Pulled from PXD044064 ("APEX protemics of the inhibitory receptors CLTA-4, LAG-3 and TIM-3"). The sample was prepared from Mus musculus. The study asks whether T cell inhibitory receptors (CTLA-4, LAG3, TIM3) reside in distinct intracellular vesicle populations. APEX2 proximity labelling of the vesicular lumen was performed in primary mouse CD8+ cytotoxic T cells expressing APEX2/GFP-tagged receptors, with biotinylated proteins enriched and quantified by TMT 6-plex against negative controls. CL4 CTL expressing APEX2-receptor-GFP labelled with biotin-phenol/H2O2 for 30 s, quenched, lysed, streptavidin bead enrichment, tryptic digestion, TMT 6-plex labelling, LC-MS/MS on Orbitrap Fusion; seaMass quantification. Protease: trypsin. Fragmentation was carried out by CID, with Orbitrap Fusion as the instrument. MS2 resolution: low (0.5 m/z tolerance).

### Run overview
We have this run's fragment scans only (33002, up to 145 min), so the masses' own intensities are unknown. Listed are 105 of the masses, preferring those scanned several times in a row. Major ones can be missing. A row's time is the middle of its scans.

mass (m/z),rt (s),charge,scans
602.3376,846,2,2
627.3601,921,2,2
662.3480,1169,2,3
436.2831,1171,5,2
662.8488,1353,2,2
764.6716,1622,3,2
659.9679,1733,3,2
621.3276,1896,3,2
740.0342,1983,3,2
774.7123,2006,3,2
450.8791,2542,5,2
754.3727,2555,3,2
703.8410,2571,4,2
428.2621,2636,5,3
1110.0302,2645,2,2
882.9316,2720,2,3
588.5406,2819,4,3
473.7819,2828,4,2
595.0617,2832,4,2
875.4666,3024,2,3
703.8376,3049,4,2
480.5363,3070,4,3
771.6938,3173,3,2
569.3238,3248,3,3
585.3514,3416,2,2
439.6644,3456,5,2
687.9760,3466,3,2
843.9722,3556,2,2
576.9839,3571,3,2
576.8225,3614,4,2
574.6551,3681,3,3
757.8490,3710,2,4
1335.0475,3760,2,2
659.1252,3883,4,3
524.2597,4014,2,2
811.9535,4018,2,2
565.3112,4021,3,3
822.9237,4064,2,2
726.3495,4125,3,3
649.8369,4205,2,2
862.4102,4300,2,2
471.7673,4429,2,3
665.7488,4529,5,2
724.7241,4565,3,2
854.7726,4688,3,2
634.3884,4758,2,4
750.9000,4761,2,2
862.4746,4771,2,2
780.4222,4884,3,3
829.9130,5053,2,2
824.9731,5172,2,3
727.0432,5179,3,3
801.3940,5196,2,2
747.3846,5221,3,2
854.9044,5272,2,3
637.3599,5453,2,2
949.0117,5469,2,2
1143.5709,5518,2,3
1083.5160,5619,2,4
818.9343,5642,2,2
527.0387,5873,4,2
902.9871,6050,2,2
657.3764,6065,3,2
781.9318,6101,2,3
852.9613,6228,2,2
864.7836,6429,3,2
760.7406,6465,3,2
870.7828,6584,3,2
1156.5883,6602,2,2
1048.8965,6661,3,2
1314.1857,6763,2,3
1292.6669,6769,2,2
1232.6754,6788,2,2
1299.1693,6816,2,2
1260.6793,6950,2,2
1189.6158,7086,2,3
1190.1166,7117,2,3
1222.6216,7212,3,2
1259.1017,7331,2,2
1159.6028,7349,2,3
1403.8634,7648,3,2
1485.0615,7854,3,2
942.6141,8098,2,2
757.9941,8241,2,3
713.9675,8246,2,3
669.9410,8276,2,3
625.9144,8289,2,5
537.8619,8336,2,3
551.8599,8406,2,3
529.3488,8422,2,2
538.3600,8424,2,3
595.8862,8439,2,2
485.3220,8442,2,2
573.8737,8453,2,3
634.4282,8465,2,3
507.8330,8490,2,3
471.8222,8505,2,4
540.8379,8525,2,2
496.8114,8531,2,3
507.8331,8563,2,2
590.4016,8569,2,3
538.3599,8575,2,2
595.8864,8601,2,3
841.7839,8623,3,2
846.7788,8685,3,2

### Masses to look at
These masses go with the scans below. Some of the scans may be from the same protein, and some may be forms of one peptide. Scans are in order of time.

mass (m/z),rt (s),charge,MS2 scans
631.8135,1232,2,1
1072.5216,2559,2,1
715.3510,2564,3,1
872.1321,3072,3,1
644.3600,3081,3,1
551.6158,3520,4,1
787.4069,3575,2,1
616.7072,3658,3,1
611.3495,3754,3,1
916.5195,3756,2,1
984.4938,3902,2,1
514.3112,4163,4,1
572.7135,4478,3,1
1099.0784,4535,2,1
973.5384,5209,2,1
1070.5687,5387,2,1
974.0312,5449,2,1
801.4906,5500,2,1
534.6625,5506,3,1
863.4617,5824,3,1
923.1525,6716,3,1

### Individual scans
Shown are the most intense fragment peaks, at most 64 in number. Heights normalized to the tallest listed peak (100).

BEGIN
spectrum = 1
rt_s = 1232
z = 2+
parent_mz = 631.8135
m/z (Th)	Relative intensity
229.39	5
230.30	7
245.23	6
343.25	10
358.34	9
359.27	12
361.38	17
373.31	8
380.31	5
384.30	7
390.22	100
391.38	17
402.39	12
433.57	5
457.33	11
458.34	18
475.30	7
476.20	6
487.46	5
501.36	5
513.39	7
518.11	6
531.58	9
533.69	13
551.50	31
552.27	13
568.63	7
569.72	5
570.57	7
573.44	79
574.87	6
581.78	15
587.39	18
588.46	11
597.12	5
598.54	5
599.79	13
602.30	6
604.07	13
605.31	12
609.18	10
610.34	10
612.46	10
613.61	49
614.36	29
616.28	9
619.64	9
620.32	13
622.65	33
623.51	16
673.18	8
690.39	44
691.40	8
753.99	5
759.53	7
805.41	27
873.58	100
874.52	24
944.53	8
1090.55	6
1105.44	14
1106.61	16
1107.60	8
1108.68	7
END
Possible sequences:
1) [TMT6plex]-LDDANDAGSR | firm
From: DNA topoisomerase 2-alpha (Top2a, Q01320)
Fragment matches: 390.22 y4 | 690.39 y7 | 805.41 y8 | 343.25 b1 | 458.34 b2 | 573.44 b3 | 873.58 b6 | 944.53 b7 | 245.23 y2-17 | 373.31 y4-17 | 602.30 y6-17 | 622.65 parent-18^2+ | 391.38 y4 M+1 | 691.40 y7 M+1 | 874.52 b6 M+1

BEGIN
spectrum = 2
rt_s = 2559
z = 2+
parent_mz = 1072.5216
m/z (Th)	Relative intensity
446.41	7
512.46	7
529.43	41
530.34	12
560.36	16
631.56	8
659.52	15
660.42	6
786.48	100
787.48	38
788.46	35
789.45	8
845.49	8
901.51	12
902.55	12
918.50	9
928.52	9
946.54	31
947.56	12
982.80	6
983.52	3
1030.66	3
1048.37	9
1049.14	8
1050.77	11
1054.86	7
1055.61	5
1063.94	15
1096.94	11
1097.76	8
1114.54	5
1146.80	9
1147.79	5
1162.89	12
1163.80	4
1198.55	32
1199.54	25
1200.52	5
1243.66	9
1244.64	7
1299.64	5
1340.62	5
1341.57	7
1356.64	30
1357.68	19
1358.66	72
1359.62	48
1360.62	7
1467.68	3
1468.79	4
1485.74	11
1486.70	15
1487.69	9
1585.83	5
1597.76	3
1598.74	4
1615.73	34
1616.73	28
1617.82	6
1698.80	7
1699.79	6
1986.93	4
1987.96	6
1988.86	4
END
Possible sequences:
1) [TMT6plex]-SENVEGTPAEDGAEPGSLR | firm
From: DNA topoisomerase 2-alpha (Top2a, Q01320)
Fragment matches: 529.43 y5 | 786.48 y8 | 901.51 y9 | 1030.66 y10 | 1198.55 y12 | 1299.64 y13 | 1356.64 y14 | 1485.74 y15 | 1698.80 y17 | 446.41 b2 | 560.36 b3 | 659.52 b4 | 845.49 b6 | 946.54 b7 | 1114.54 b9 | 1243.66 b10 | 1358.66 b11 | 1486.70 b13 | 1615.73 b14 | 512.46 y5-17 | 1467.68 y15-18 | 928.52 b7-18 | 1340.62 b11-18 | 1341.57 b11-17 | 1597.76 b14-18 | 631.56 a4 | 918.50 a7 | 530.34 y5 M+1 | 660.42 b4 M+1 | 787.48 y8 M+1 | 947.56 b7 M+1 | 1199.54 y12 M+1 | 1244.64 b10 M+1 | 1357.68 y14 M+1 | 1359.62 b11 M+1 | 1487.69 b13 M+1 | 1616.73 b14 M+1 | 1699.79 y17 M+1

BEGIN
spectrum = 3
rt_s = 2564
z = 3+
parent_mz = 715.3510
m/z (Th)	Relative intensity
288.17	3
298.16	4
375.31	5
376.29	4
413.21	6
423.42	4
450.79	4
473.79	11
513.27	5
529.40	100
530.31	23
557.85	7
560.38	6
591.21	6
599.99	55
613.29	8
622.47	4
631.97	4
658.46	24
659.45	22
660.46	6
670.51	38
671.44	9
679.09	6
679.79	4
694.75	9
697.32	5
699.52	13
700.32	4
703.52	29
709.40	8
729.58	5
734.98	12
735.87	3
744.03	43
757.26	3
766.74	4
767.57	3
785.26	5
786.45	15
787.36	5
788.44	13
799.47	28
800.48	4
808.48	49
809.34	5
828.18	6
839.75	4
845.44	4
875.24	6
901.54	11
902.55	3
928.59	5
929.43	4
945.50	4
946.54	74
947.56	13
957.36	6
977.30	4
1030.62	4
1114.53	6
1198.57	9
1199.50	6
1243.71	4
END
Same neutral mass as scan 2, in a different charge state and at about the same time. The peaks in common include that scan's b7, b9, b10, y5, y8, y9, y10 and y12.
Possible sequences:
1) [TMT6plex]-SENVEGTPAEDGAEPGSLR | firm
From: DNA topoisomerase 2-alpha (Top2a, Q01320)
Fragment matches: 375.31 y3 | 529.40 y5 | 658.46 y6 | 729.58 y7 | 786.45 y8 | 901.54 y9 | 1030.62 y10 | 1198.57 y12 | 599.99 y12^2+ | 679.09 y14^2+ | 560.38 b3 | 788.44 b5 | 845.44 b6 | 946.54 b7 | 473.79 b7^2+ | 1114.53 b9 | 557.85 b9^2+ | 1243.71 b10 | 622.47 b10^2+ | 744.03 b13^2+ | 808.48 b14^2+ | 928.59 b7-18 | 699.52 b12-18^2+ | 799.47 b14-18^2+ | 709.40 parent-18^3+ | 530.31 y5 M+1 | 787.36 y8 M+1 | 902.55 y9 M+1 | 929.43 b7-18 M+1 | 947.56 b7 M+1 | 1199.50 y12 M+1

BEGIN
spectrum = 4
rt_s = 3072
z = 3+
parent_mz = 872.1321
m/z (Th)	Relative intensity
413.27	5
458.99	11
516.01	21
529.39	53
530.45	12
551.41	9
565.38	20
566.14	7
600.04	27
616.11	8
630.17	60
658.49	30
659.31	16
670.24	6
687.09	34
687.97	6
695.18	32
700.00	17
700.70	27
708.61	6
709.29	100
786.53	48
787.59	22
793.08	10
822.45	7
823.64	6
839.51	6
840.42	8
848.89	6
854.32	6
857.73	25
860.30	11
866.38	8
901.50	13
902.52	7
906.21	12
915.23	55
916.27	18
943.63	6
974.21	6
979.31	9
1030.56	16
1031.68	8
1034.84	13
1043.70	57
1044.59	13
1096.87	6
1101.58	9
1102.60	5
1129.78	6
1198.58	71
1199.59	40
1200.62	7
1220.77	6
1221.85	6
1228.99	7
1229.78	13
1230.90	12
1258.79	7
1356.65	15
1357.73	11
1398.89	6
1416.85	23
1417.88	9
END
Compared with scan 3, the neutral mass is about 470.34 Da heavier. Recurring here: scan 3's y5, y8, y9, y10, y12 and y12^2+. Shifted by that mass, divided by the ion's charge: that scan's b5 to 1258.79 (b7 here), b7 to 1416.85 (b9 here), b7^2+ to 709.29 (b9^2+ here), b10^2+ to 857.73 (b12^2+ here), b13^2+ to 979.31 (b15^2+ here).
Possible sequences:
1) [TMT6plex]-IK[TMT6plex]SENVEGTPAEDGAEPGSLR | firm
From: DNA topoisomerase 2-alpha (Top2a, Q01320)
Fragment matches: 529.39 y5 | 786.53 y8 | 901.50 y9 | 1030.56 y10 | 1101.58 y11 | 551.41 y11^2+ | 1198.58 y12 | 600.04 y12^2+ | 1356.65 y14 | 700.70 b2 | 458.99 b4^2+ | 1129.78 b6 | 565.38 b6^2+ | 1258.79 b7 | 630.17 b7^2+ | 1416.85 b9 | 709.29 b9^2+ | 857.73 b12^2+ | 915.23 b13^2+ | 943.63 b14^2+ | 979.31 b15^2+ | 1043.70 b16^2+ | 1220.77 b20^2+ | 1398.89 b9-18 | 516.01 y10^2+ or b5^2+ | 658.49 y6 or b8^2+ | 793.08 y16^2+ or b11^2+ | 866.38 parent-18^3+ | 530.45 y5 M+1 | 902.52 y9 M+1 | 1031.68 y10 M+1 | 1102.60 y11 M+1 | 1199.59 y12 M+1 | 1357.73 y14 M+1 | 1417.88 b9 M+1

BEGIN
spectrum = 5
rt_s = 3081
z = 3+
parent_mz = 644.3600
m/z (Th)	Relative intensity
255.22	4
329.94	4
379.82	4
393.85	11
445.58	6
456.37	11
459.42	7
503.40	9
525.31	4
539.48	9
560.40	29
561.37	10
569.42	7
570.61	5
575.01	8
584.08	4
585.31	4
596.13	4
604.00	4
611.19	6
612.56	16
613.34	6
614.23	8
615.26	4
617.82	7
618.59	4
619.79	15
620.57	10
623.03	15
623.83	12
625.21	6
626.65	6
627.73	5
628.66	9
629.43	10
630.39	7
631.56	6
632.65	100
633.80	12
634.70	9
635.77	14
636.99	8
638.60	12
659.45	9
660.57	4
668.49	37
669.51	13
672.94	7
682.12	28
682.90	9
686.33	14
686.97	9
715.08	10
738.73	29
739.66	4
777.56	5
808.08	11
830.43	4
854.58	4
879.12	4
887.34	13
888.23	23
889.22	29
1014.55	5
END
Possible sequences:
1) [TMT6plex]-K[TMT6plex]AQMC[Carbamidomethyl]ADVLPSPR | firm
From: DNA topoisomerase 2-alpha (Top2a, Q01320)
Fragment matches: 456.37 y4 | 569.42 y5 | 668.49 y6 | 854.58 y8 | 1014.55 y9 | 329.94 b2^2+ | 393.85 b3^2+ | 459.42 b4^2+ | 539.48 b5^2+ | 575.01 b6^2+ | 632.65 b7^2+ | 682.12 b8^2+ | 738.73 b9^2+ | 830.43 b11^2+ | 879.12 b12^2+ | 255.22 y2-17 | 638.60 parent-18^3+ | 669.51 y6 M+1

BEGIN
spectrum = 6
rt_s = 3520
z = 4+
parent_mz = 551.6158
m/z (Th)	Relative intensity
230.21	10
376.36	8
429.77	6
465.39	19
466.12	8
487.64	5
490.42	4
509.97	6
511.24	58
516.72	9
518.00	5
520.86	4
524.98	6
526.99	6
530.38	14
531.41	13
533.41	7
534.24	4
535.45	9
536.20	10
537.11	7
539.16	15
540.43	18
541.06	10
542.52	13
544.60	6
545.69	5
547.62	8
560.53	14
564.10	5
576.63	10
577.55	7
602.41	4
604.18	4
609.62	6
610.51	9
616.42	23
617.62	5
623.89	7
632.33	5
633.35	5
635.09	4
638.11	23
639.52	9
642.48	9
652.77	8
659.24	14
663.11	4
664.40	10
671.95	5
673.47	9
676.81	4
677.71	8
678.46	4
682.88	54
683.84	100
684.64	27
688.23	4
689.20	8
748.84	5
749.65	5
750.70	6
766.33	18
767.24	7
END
Possible sequences:
1) [TMT6plex]-QTTLPFK[TMT6plex]PVK[TMT6plex]K[TMT6plex] | good
From: DNA topoisomerase 2-alpha (Top2a, Q01320)
Fragment matches: 376.36 y1 | 465.39 y4^2+ | 766.33 y7^2+ | 511.24 y7^3+ | 616.42 y10^3+ | 673.47 b4 | 638.11 b7^2+

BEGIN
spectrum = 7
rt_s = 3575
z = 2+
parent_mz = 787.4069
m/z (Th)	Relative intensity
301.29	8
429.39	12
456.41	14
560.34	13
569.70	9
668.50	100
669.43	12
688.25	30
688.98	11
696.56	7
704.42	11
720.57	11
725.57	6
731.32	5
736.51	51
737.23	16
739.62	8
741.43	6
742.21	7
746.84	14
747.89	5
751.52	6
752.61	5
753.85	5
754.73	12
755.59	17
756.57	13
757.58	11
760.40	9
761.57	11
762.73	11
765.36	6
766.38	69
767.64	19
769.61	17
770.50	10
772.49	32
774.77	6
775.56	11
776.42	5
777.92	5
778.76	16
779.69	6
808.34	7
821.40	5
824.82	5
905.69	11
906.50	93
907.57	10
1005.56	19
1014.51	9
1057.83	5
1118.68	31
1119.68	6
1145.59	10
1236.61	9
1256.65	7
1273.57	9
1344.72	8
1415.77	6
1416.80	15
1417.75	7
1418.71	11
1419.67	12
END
Relative to scan 5, the neutral mass is about 357.26 Da lighter. The peaks in common include scan 5's y4, y6 and y9.
Possible sequences:
1) [TMT6plex]-AQMC[Carbamidomethyl]ADVLPSPR | firm
From: DNA topoisomerase 2-alpha (Top2a, Q01320)
Fragment matches: 456.41 y4 | 668.50 y6 | 1014.51 y9 | 1145.59 y10 | 1273.57 y11 | 301.29 b1 | 429.39 b2 | 560.34 b3 | 720.57 b4 | 906.50 b6 | 1005.56 b7 | 1118.68 b8 | 765.36 y7-18 | 1256.65 y11-17 | 778.76 parent-18^2+ | 669.43 y6 M+1 | 907.57 b6 M+1 | 1119.68 b8 M+1

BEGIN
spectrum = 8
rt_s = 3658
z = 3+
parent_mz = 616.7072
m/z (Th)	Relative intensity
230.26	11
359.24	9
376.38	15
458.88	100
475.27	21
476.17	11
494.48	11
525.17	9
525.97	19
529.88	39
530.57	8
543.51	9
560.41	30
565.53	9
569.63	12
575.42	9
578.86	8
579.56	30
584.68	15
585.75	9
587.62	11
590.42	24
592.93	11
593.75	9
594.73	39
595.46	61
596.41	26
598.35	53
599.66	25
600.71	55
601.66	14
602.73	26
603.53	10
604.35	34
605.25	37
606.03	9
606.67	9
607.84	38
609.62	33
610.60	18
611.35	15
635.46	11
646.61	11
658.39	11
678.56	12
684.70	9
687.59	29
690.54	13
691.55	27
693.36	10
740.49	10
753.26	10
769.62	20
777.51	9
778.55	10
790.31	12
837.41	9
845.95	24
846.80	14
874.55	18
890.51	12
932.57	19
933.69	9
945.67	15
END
Possible sequences:
1) [TMT6plex]-DK[TMT6plex]VDAAVSEVK[TMT6plex] | firm
From: Receptor-interacting serine/threonine-protein kinase 3 (Ripk3, Q9QZL0)
Fragment matches: 376.38 y1 | 475.27 y2 | 604.35 y3 | 691.55 y4 | 932.57 y7 | 458.88 b4^2+ | 494.48 b5^2+ | 529.88 b6^2+ | 579.56 b7^2+ | 687.59 b9^2+ | 359.24 y1-17 | 933.69 y7 M+1

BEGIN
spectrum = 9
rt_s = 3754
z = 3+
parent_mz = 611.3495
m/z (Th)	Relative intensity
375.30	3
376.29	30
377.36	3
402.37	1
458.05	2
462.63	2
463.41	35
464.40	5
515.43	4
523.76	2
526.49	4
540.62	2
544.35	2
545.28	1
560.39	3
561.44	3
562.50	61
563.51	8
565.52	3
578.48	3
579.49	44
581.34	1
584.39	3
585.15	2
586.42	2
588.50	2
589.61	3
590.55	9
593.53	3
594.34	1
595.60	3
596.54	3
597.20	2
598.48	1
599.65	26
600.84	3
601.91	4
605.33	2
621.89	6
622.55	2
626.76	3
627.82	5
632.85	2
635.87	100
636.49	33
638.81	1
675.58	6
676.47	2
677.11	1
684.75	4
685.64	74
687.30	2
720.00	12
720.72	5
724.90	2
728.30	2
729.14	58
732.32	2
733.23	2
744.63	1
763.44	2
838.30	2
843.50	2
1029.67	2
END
Possible sequences:
1) [TMT6plex]-HVDYVADQIVSK[TMT6plex] | firm
From: DNA topoisomerase 2-alpha (Top2a, Q01320)
Fragment matches: 376.29 y1 | 463.41 y2 | 562.50 y3 | 675.58 y4 | 1029.67 b7 | 515.43 b7^2+ | 579.49 b8^2+ | 635.87 b9^2+ | 685.64 b10^2+ | 729.14 b11^2+ | 720.00 b11-18^2+ | 377.36 y1 M+1 | 464.40 y2 M+1 | 563.51 y3 M+1 | 676.47 y4 M+1

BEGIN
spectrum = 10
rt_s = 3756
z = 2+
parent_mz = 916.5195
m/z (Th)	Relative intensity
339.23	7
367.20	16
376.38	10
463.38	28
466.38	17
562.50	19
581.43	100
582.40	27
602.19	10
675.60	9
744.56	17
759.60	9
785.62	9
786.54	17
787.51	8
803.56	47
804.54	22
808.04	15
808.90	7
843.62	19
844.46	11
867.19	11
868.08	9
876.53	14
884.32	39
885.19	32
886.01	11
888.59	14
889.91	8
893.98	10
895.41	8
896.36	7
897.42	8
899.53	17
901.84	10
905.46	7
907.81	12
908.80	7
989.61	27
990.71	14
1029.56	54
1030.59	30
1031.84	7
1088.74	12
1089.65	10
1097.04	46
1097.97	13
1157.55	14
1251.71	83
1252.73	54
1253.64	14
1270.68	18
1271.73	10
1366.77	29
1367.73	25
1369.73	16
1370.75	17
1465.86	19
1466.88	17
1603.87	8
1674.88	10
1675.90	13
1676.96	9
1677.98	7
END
The same neutral mass as scan 9, at another charge and at about the same time. Shared peaks include scan 9's b7, y1, y2, y3 and y4.
Possible sequences:
1) [TMT6plex]-HVDYVADQIVSK[TMT6plex] | firm
From: DNA topoisomerase 2-alpha (Top2a, Q01320)
Fragment matches: 376.38 y1 | 463.38 y2 | 562.50 y3 | 675.60 y4 | 803.56 y5 | 989.61 y7 | 1088.74 y8 | 1251.71 y9 | 1366.77 y10 | 1465.86 y11 | 367.20 b1 | 466.38 b2 | 581.43 b3 | 744.56 b4 | 843.62 b5 | 1029.56 b7 | 1157.55 b8 | 1270.68 b9 | 1369.73 b10 | 785.62 y5-18 | 786.54 y5-17 | 897.42 b6-17 | 339.23 a1 | 907.81 parent-18^2+ | 582.40 b3 M+1 | 787.51 y5-17 M+1 | 804.54 y5 M+1 | 844.46 b5 M+1 | 990.71 y7 M+1 | 1030.59 b7 M+1 | 1089.65 y8 M+1 | 1252.73 y9 M+1 | 1271.73 b9 M+1 | 1367.73 y10 M+1 | 1370.75 b10 M+1 | 1466.88 y11 M+1

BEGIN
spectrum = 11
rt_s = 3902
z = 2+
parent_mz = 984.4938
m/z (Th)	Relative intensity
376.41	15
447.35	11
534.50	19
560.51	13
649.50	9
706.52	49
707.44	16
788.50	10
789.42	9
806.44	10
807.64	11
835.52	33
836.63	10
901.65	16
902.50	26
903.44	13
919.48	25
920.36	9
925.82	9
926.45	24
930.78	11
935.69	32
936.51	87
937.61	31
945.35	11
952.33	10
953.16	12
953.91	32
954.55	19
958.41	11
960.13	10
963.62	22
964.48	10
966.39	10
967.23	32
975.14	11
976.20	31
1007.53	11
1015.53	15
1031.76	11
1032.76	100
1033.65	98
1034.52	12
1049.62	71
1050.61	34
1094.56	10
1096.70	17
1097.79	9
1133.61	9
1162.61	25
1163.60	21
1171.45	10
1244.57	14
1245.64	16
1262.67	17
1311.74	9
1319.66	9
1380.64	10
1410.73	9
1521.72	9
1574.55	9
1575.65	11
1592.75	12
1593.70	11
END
Possible sequences:
1) NSTEC[Carbamidomethyl]TLILTEGDSAK[TMT6plex] | firm
From: DNA topoisomerase 2-alpha (Top2a, Q01320)
Fragment matches: 376.41 y1 | 447.35 y2 | 534.50 y3 | 649.50 y4 | 706.52 y5 | 835.52 y6 | 936.51 y7 | 1049.62 y8 | 1162.61 y9 | 806.44 b7 | 919.48 b8 | 1032.76 b9 | 1133.61 b10 | 1262.67 b11 | 1319.66 b12 | 1521.72 b14 | 1592.75 b15 | 902.50 b8-17 | 1015.53 b9-17 | 1244.57 b11-18 | 1245.64 b11-17 | 707.44 y5 M+1 | 836.63 y6 M+1 | 903.44 b8-17 M+1 | 920.36 b8 M+1 | 937.61 y7 M+1 | 1050.61 y8 M+1 | 1163.60 y9 M+1 | 1593.70 b15 M+1

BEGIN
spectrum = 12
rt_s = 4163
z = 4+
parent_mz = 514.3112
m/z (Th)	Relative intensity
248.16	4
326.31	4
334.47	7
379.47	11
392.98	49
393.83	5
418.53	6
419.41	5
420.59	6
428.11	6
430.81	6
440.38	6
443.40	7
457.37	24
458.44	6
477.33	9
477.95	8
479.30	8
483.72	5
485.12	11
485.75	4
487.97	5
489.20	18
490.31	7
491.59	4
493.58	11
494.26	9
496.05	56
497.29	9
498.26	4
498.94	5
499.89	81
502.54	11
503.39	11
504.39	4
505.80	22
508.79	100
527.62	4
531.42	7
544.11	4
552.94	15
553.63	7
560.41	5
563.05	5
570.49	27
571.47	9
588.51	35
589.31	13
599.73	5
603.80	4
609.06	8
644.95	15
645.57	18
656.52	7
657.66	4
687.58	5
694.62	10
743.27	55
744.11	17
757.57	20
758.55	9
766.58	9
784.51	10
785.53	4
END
Possible sequences:
1) [TMT6plex]-NLLPVLAQHVAGPSRPR | firm
From: Myb-binding protein 1A (Mybbp1a, Q7TPV4)
Fragment matches: 489.20 y9^2+ | 552.94 y10^2+ | 588.51 y11^2+ | 392.98 y11^3+ | 644.95 y12^2+ | 694.62 y13^2+ | 743.27 y14^2+ | 496.05 y14^3+ | 457.37 b2 | 570.49 b3 | 766.58 b5 | 458.44 b2 M+1 | 571.47 b3 M+1

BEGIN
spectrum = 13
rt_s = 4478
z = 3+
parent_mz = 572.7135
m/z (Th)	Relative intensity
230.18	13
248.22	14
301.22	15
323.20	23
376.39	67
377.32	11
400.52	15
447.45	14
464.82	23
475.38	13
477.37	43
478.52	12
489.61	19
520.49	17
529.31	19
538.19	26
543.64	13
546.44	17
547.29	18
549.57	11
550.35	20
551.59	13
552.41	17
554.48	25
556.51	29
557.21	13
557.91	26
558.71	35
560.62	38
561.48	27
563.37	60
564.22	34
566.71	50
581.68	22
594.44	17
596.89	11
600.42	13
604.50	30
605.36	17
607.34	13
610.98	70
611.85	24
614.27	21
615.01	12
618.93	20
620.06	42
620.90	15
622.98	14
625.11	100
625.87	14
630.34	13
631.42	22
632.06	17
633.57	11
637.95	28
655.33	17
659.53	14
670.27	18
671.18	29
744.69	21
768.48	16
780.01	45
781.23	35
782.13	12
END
Possible sequences:
1) [TMT6plex]-K[TMT6plex]VLEEGLLK[TMT6plex] | good
From: Myb-binding protein 1A (Mybbp1a, Q7TPV4)
Fragment matches: 376.39 y1 | 659.53 y4 | 400.52 b3^2+ | 464.82 b4^2+ | 529.31 b5^2+ | 557.91 b6^2+ | 671.18 b8^2+ | 566.71 parent-18^3+ | 377.32 y1 M+1

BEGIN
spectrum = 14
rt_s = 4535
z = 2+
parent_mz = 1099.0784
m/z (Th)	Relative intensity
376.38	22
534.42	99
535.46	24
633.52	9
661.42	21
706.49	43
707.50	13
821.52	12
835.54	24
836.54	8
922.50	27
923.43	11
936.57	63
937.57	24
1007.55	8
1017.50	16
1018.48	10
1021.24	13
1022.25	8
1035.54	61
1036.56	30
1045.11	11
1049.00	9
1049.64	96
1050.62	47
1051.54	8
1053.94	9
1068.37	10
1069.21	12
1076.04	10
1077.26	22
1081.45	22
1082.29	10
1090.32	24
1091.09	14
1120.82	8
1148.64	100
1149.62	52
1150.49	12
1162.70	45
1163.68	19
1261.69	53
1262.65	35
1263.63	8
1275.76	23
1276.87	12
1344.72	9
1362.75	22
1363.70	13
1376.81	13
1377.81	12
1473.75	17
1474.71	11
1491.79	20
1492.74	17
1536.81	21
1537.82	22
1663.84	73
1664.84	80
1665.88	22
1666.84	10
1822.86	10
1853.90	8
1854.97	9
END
Against scan 11, the neutral mass is about 229.17 Da heavier. Recurring here: that scan's y1, y3, y5, y6, y7, y8 and y9. Shifted by that mass: that scan's b7 to 1035.54, b8 to 1148.64, b9 to 1261.69, b10 to 1362.75, b11 to 1491.79.
Possible sequences:
1) [TMT6plex]-NSTEC[Carbamidomethyl]TLILTEGDSAK[TMT6plex] | firm
From: DNA topoisomerase 2-alpha (Top2a, Q01320)
Fragment matches: 376.38 y1 | 534.42 y3 | 706.49 y5 | 835.54 y6 | 936.57 y7 | 1049.64 y8 | 1162.70 y9 | 1275.76 y10 | 1376.81 y11 | 1536.81 y12 | 1665.88 y13 | 1853.90 y15 | 661.42 b4 | 821.52 b5 | 922.50 b6 | 1035.54 b7 | 1148.64 b8 | 1261.69 b9 | 1362.75 b10 | 1491.79 b11 | 1663.84 b13 | 1017.50 b7-18 | 1344.72 b10-18 | 1473.75 b11-18 | 1007.55 a7 | 1090.32 parent-18^2+ | 535.46 y3 M+1 | 707.50 y5 M+1 | 836.54 y6 M+1 | 923.43 b6 M+1 | 937.57 y7 M+1 | 1036.56 b7 M+1 | 1050.62 y8 M+1 | 1149.62 b8 M+1 | 1163.68 y9 M+1 | 1262.65 b9 M+1 | 1276.87 y10 M+1 | 1363.70 b10 M+1 | 1377.81 y11 M+1 | 1474.71 b11-18 M+1 | 1492.74 b11 M+1 | 1537.82 y12 M+1 | 1664.84 b13 M+1 | 1666.84 y13 M+1 | 1854.97 y15 M+1

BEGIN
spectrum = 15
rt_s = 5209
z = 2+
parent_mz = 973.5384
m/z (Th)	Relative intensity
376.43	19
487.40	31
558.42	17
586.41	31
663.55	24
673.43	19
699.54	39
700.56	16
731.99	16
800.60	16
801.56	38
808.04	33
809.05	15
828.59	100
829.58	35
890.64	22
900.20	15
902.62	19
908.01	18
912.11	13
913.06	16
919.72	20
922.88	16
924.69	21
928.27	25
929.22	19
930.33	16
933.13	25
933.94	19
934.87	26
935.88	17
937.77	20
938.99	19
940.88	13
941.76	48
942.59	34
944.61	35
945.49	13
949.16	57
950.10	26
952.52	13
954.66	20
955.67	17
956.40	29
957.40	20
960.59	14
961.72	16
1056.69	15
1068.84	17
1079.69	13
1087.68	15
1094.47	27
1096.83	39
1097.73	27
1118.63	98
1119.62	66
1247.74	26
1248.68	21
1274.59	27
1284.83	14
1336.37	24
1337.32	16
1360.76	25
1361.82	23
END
Possible sequences:
1) [TMT6plex]-EQVLEPMLNGTEK[TMT6plex] | firm
From: DNA topoisomerase 2-alpha (Top2a, Q01320)
Fragment matches: 376.43 y1 | 663.55 y4 | 890.64 y6 | 1118.63 y8 | 1247.74 y9 | 1360.76 y10 | 487.40 b2 | 586.41 b3 | 699.54 b4 | 828.59 b5 | 1056.69 b7 | 558.42 a3 | 800.60 a5 | 700.56 b4 M+1 | 829.58 b5 M+1 | 1119.62 y8 M+1 | 1248.68 y9 M+1 | 1361.82 y10 M+1

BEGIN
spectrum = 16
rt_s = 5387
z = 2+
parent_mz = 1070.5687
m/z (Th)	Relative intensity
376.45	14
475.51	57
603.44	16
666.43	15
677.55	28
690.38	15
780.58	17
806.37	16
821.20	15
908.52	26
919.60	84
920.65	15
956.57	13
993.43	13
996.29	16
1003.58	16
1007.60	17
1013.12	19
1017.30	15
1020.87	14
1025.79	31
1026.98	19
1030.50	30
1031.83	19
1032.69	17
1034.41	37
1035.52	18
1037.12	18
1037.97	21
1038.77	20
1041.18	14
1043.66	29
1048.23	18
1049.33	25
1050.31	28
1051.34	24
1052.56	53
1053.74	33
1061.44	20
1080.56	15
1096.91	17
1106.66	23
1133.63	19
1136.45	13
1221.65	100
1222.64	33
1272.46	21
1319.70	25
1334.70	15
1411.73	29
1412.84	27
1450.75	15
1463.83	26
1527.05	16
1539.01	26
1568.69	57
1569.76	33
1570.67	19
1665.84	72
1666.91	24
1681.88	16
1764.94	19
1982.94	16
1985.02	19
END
Possible sequences:
1) [TMT6plex]-TQGSSMSVVDLESDVK[TMT6plex] | firm
From: DNA topoisomerase 2-alpha (Top2a, Q01320)
Fragment matches: 376.45 y1 | 475.51 y2 | 677.55 y4 | 806.37 y5 | 919.60 y6 | 1133.63 y8 | 1319.70 y10 | 1450.75 y11 | 1681.88 y14 | 603.44 b4 | 690.38 b5 | 908.52 b7 | 1007.60 b8 | 1106.66 b9 | 1221.65 b10 | 1334.70 b11 | 1463.83 b12 | 1665.84 b14 | 1764.94 b15 | 1061.44 parent-18^2+ | 920.65 y6 M+1 | 1222.64 b10 M+1 | 1666.91 b14 M+1

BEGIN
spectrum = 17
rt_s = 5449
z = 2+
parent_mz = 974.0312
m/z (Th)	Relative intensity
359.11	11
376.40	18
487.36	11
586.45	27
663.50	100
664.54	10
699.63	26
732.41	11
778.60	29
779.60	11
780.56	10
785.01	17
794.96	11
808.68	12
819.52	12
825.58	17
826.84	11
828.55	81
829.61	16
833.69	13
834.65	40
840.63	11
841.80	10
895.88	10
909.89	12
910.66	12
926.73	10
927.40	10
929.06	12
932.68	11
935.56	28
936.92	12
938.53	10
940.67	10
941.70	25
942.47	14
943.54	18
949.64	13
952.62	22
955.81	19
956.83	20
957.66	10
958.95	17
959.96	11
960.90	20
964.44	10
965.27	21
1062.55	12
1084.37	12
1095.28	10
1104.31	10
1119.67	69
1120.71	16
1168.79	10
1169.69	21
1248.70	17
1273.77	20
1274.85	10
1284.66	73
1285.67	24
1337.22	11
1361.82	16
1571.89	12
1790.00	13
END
Against scan 15, the neutral mass is about 0.99 Da heavier. Recurring here: scan 15's b2, b3, b4, b5, y1 and y4.
Possible sequences:
1) [TMT6plex]-EQVLEPMLN[Deamidated]GTEK[TMT6plex] | firm
From: DNA topoisomerase 2-alpha (Top2a, Q01320)
Fragment matches: 376.40 y1 | 663.50 y4 | 778.60 y5 | 1119.67 y8 | 1248.70 y9 | 1361.82 y10 | 794.96 y12^2+ | 487.36 b2 | 586.45 b3 | 699.63 b4 | 828.55 b5 | 1169.69 b8 | 1284.66 b9 | 1571.89 b12 | 965.27 parent-18^2+ | 664.54 y4 M+1 | 779.60 y5 M+1 | 829.61 b5 M+1 | 1120.71 y8 M+1 | 1285.67 b9 M+1

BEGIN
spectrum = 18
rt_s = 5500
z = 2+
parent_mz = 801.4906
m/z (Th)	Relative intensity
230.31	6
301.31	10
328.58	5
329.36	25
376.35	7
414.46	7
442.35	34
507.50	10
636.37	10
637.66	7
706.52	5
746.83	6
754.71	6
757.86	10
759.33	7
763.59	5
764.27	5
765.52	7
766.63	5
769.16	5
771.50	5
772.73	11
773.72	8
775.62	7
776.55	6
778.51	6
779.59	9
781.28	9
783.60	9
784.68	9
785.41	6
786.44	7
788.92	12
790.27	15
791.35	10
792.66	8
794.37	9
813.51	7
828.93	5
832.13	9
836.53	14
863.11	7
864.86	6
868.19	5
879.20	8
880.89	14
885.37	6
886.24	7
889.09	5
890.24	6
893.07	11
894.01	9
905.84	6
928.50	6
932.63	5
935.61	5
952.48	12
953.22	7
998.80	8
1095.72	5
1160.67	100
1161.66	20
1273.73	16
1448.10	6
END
Possible sequences:
1) [TMT6plex]-VIPQVTVEMK[TMT6plex] | firm
From: DNA topoisomerase 2-alpha (Top2a, Q01320)
Fragment matches: 376.35 y1 | 507.50 y2 | 636.37 y3 | 836.53 y5 | 935.61 y6 | 1160.67 y8 | 1273.73 y9 | 329.36 b1 | 442.35 b2 | 1095.72 b8 | 301.31 a1 | 414.46 a2 | 792.66 parent-18^2+ | 1161.66 y8 M+1

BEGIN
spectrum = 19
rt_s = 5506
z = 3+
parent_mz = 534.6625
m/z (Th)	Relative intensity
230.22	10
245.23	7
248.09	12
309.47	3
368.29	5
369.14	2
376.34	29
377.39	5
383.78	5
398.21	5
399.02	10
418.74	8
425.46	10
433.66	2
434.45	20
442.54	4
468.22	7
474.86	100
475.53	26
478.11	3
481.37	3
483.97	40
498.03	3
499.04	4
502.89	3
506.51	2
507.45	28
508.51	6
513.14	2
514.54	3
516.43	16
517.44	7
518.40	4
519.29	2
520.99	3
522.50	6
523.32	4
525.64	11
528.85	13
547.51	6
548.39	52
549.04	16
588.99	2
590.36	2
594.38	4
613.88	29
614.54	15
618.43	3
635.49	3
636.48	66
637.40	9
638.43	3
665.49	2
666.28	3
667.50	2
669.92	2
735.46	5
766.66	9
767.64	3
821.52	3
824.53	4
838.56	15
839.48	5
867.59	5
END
The same neutral mass as scan 18, at another charge and at about the same time. Shared peaks include scan 18's b2, y1, y2 and y3.
Possible sequences:
1) [TMT6plex]-VIPQVTVEMK[TMT6plex] | firm
From: DNA topoisomerase 2-alpha (Top2a, Q01320)
Fragment matches: 376.34 y1 | 507.45 y2 | 636.48 y3 | 735.46 y4 | 418.74 y5^2+ | 442.54 b2 | 766.66 b5 | 867.59 b6 | 434.45 b6^2+ | 483.97 b7^2+ | 548.39 b8^2+ | 613.88 b9^2+ | 618.43 y3-18 | 474.86 b7-18^2+ | 425.46 b6-18^2+ or b2-17 | 528.85 parent-18^3+ | 377.39 y1 M+1 | 508.51 y2 M+1 | 767.64 b5 M+1

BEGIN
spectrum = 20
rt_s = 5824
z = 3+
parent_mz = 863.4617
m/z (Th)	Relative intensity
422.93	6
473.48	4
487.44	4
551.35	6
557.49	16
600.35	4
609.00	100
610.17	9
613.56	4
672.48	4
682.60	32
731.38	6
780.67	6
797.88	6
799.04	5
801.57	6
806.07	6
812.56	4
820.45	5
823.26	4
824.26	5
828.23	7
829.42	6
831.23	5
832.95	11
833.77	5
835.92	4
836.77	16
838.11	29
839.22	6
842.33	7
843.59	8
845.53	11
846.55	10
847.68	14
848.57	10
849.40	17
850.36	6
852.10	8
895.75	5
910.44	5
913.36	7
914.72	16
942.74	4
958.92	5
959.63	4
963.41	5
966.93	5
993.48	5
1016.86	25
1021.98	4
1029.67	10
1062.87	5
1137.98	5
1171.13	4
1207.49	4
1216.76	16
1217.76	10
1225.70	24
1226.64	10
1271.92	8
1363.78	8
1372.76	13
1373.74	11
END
Possible sequences:
1) [TMT6plex]-AK[TMT6plex]GEEQDFPVDLEDTIAPR | firm
From: DNA topoisomerase 2-alpha (Top2a, Q01320)
Fragment matches: 557.49 y5 | 672.48 y6 | 801.57 y7 | 914.72 y8 | 1029.67 y9 | 1225.70 y11 | 613.56 y11^2+ | 1372.76 y12 | 422.93 b4^2+ | 487.44 b5^2+ | 1216.76 b7 | 609.00 b7^2+ | 1363.78 b8 | 682.60 b8^2+ | 780.67 b10^2+ | 838.11 b11^2+ | 1016.86 b14^2+ | 1217.76 b7 M+1 | 1226.64 y11 M+1 | 1373.74 y12 M+1

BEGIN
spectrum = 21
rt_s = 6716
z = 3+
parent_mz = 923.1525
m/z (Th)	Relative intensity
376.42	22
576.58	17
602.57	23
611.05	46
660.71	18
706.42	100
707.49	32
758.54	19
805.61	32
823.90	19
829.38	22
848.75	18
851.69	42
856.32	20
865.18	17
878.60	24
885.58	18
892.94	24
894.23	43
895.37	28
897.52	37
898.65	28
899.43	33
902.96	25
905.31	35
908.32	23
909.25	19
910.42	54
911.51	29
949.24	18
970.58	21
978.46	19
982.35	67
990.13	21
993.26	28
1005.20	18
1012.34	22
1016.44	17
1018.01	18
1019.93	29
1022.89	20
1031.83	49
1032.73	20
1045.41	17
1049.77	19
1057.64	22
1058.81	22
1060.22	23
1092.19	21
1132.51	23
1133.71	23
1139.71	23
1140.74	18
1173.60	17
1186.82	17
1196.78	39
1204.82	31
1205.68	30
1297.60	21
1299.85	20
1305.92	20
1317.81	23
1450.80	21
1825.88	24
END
Possible sequences:
1) [TMT6plex]-LQSSLTC[Carbamidomethyl]NSMVLFDHVGC[Carbamidomethyl]LK[TMT6plex] | firm
From: DNA topoisomerase 2-alpha (Top2a, Q01320)
Fragment matches: 376.42 y1 | 706.42 y4 | 805.61 y5 | 1057.64 y7 | 1204.82 y8 | 1317.81 y9 | 758.54 b5 | 611.05 b9^2+ | 1450.80 b11 | 856.32 b13^2+ | 1825.88 b14 | 982.35 b15^2+ | 1031.83 b16^2+ | 1060.22 b17^2+ | 1196.78 b19^2+ | 1186.82 y8-18 | 1299.85 y9-18 | 1022.89 b16-18^2+ | 707.49 y4 M+1

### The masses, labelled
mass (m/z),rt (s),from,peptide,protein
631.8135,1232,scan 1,[TMT6plex]-LDDANDAGSR,Top2a
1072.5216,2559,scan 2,[TMT6plex]-SENVEGTPAEDGAEPGSLR,Top2a
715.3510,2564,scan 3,[TMT6plex]-SENVEGTPAEDGAEPGSLR,Top2a
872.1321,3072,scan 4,[TMT6plex]-IK[TMT6plex]SENVEGTPAEDGAEPGSLR,Top2a
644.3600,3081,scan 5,[TMT6plex]-K[TMT6plex]AQMC[Carbamidomethyl]ADVLPSPR,Top2a
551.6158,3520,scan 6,[TMT6plex]-QTTLPFK[TMT6plex]PVK[TMT6plex]K[TMT6plex],Top2a
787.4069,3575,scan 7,[TMT6plex]-AQMC[Carbamidomethyl]ADVLPSPR,Top2a
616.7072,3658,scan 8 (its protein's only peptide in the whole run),[TMT6plex]-DK[TMT6plex]VDAAVSEVK[TMT6plex],Ripk3 (rests on one peptide)
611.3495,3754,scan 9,[TMT6plex]-HVDYVADQIVSK[TMT6plex],Top2a
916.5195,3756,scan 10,[TMT6plex]-HVDYVADQIVSK[TMT6plex],Top2a
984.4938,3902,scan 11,NSTEC[Carbamidomethyl]TLILTEGDSAK[TMT6plex],Top2a
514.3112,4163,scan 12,[TMT6plex]-NLLPVLAQHVAGPSRPR,Mybbp1a
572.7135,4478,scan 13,[TMT6plex]-K[TMT6plex]VLEEGLLK[TMT6plex],Mybbp1a
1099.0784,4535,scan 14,[TMT6plex]-NSTEC[Carbamidomethyl]TLILTEGDSAK[TMT6plex],Top2a
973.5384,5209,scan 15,[TMT6plex]-EQVLEPMLNGTEK[TMT6plex],Top2a
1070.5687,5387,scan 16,[TMT6plex]-TQGSSMSVVDLESDVK[TMT6plex],Top2a
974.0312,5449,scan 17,[TMT6plex]-EQVLEPMLN[Deamidated]GTEK[TMT6plex],Top2a
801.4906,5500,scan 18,[TMT6plex]-VIPQVTVEMK[TMT6plex],Top2a
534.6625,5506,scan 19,[TMT6plex]-VIPQVTVEMK[TMT6plex],Top2a
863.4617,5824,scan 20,[TMT6plex]-AK[TMT6plex]GEEQDFPVDLEDTIAPR,Top2a
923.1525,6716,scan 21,[TMT6plex]-LQSSLTC[Carbamidomethyl]NSMVLFDHVGC[Carbamidomethyl]LK[TMT6plex],Top2a

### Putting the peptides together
- Scans 1, 2, 3, 4, 5, 6, 7, 9, 10, 11, 14, 15, 16, 17, 18, 19, 20 and 21: 13 peptides of DNA topoisomerase 2-alpha (Top2a, Q01320). These scans cover residues 324-335, 440-465, 936-948, 990-1009, 1201-1213, 1217-1226, 1237-1257, 1273-1283, 1367-1382 and 1487-1505 of its 1528 residues.
- Scans 12 and 13: 2 peptides of Myb-binding protein 1A (Mybbp1a, Q7TPV4). These scans cover residues 285-293 and 1006-1022 of its 1344 residues.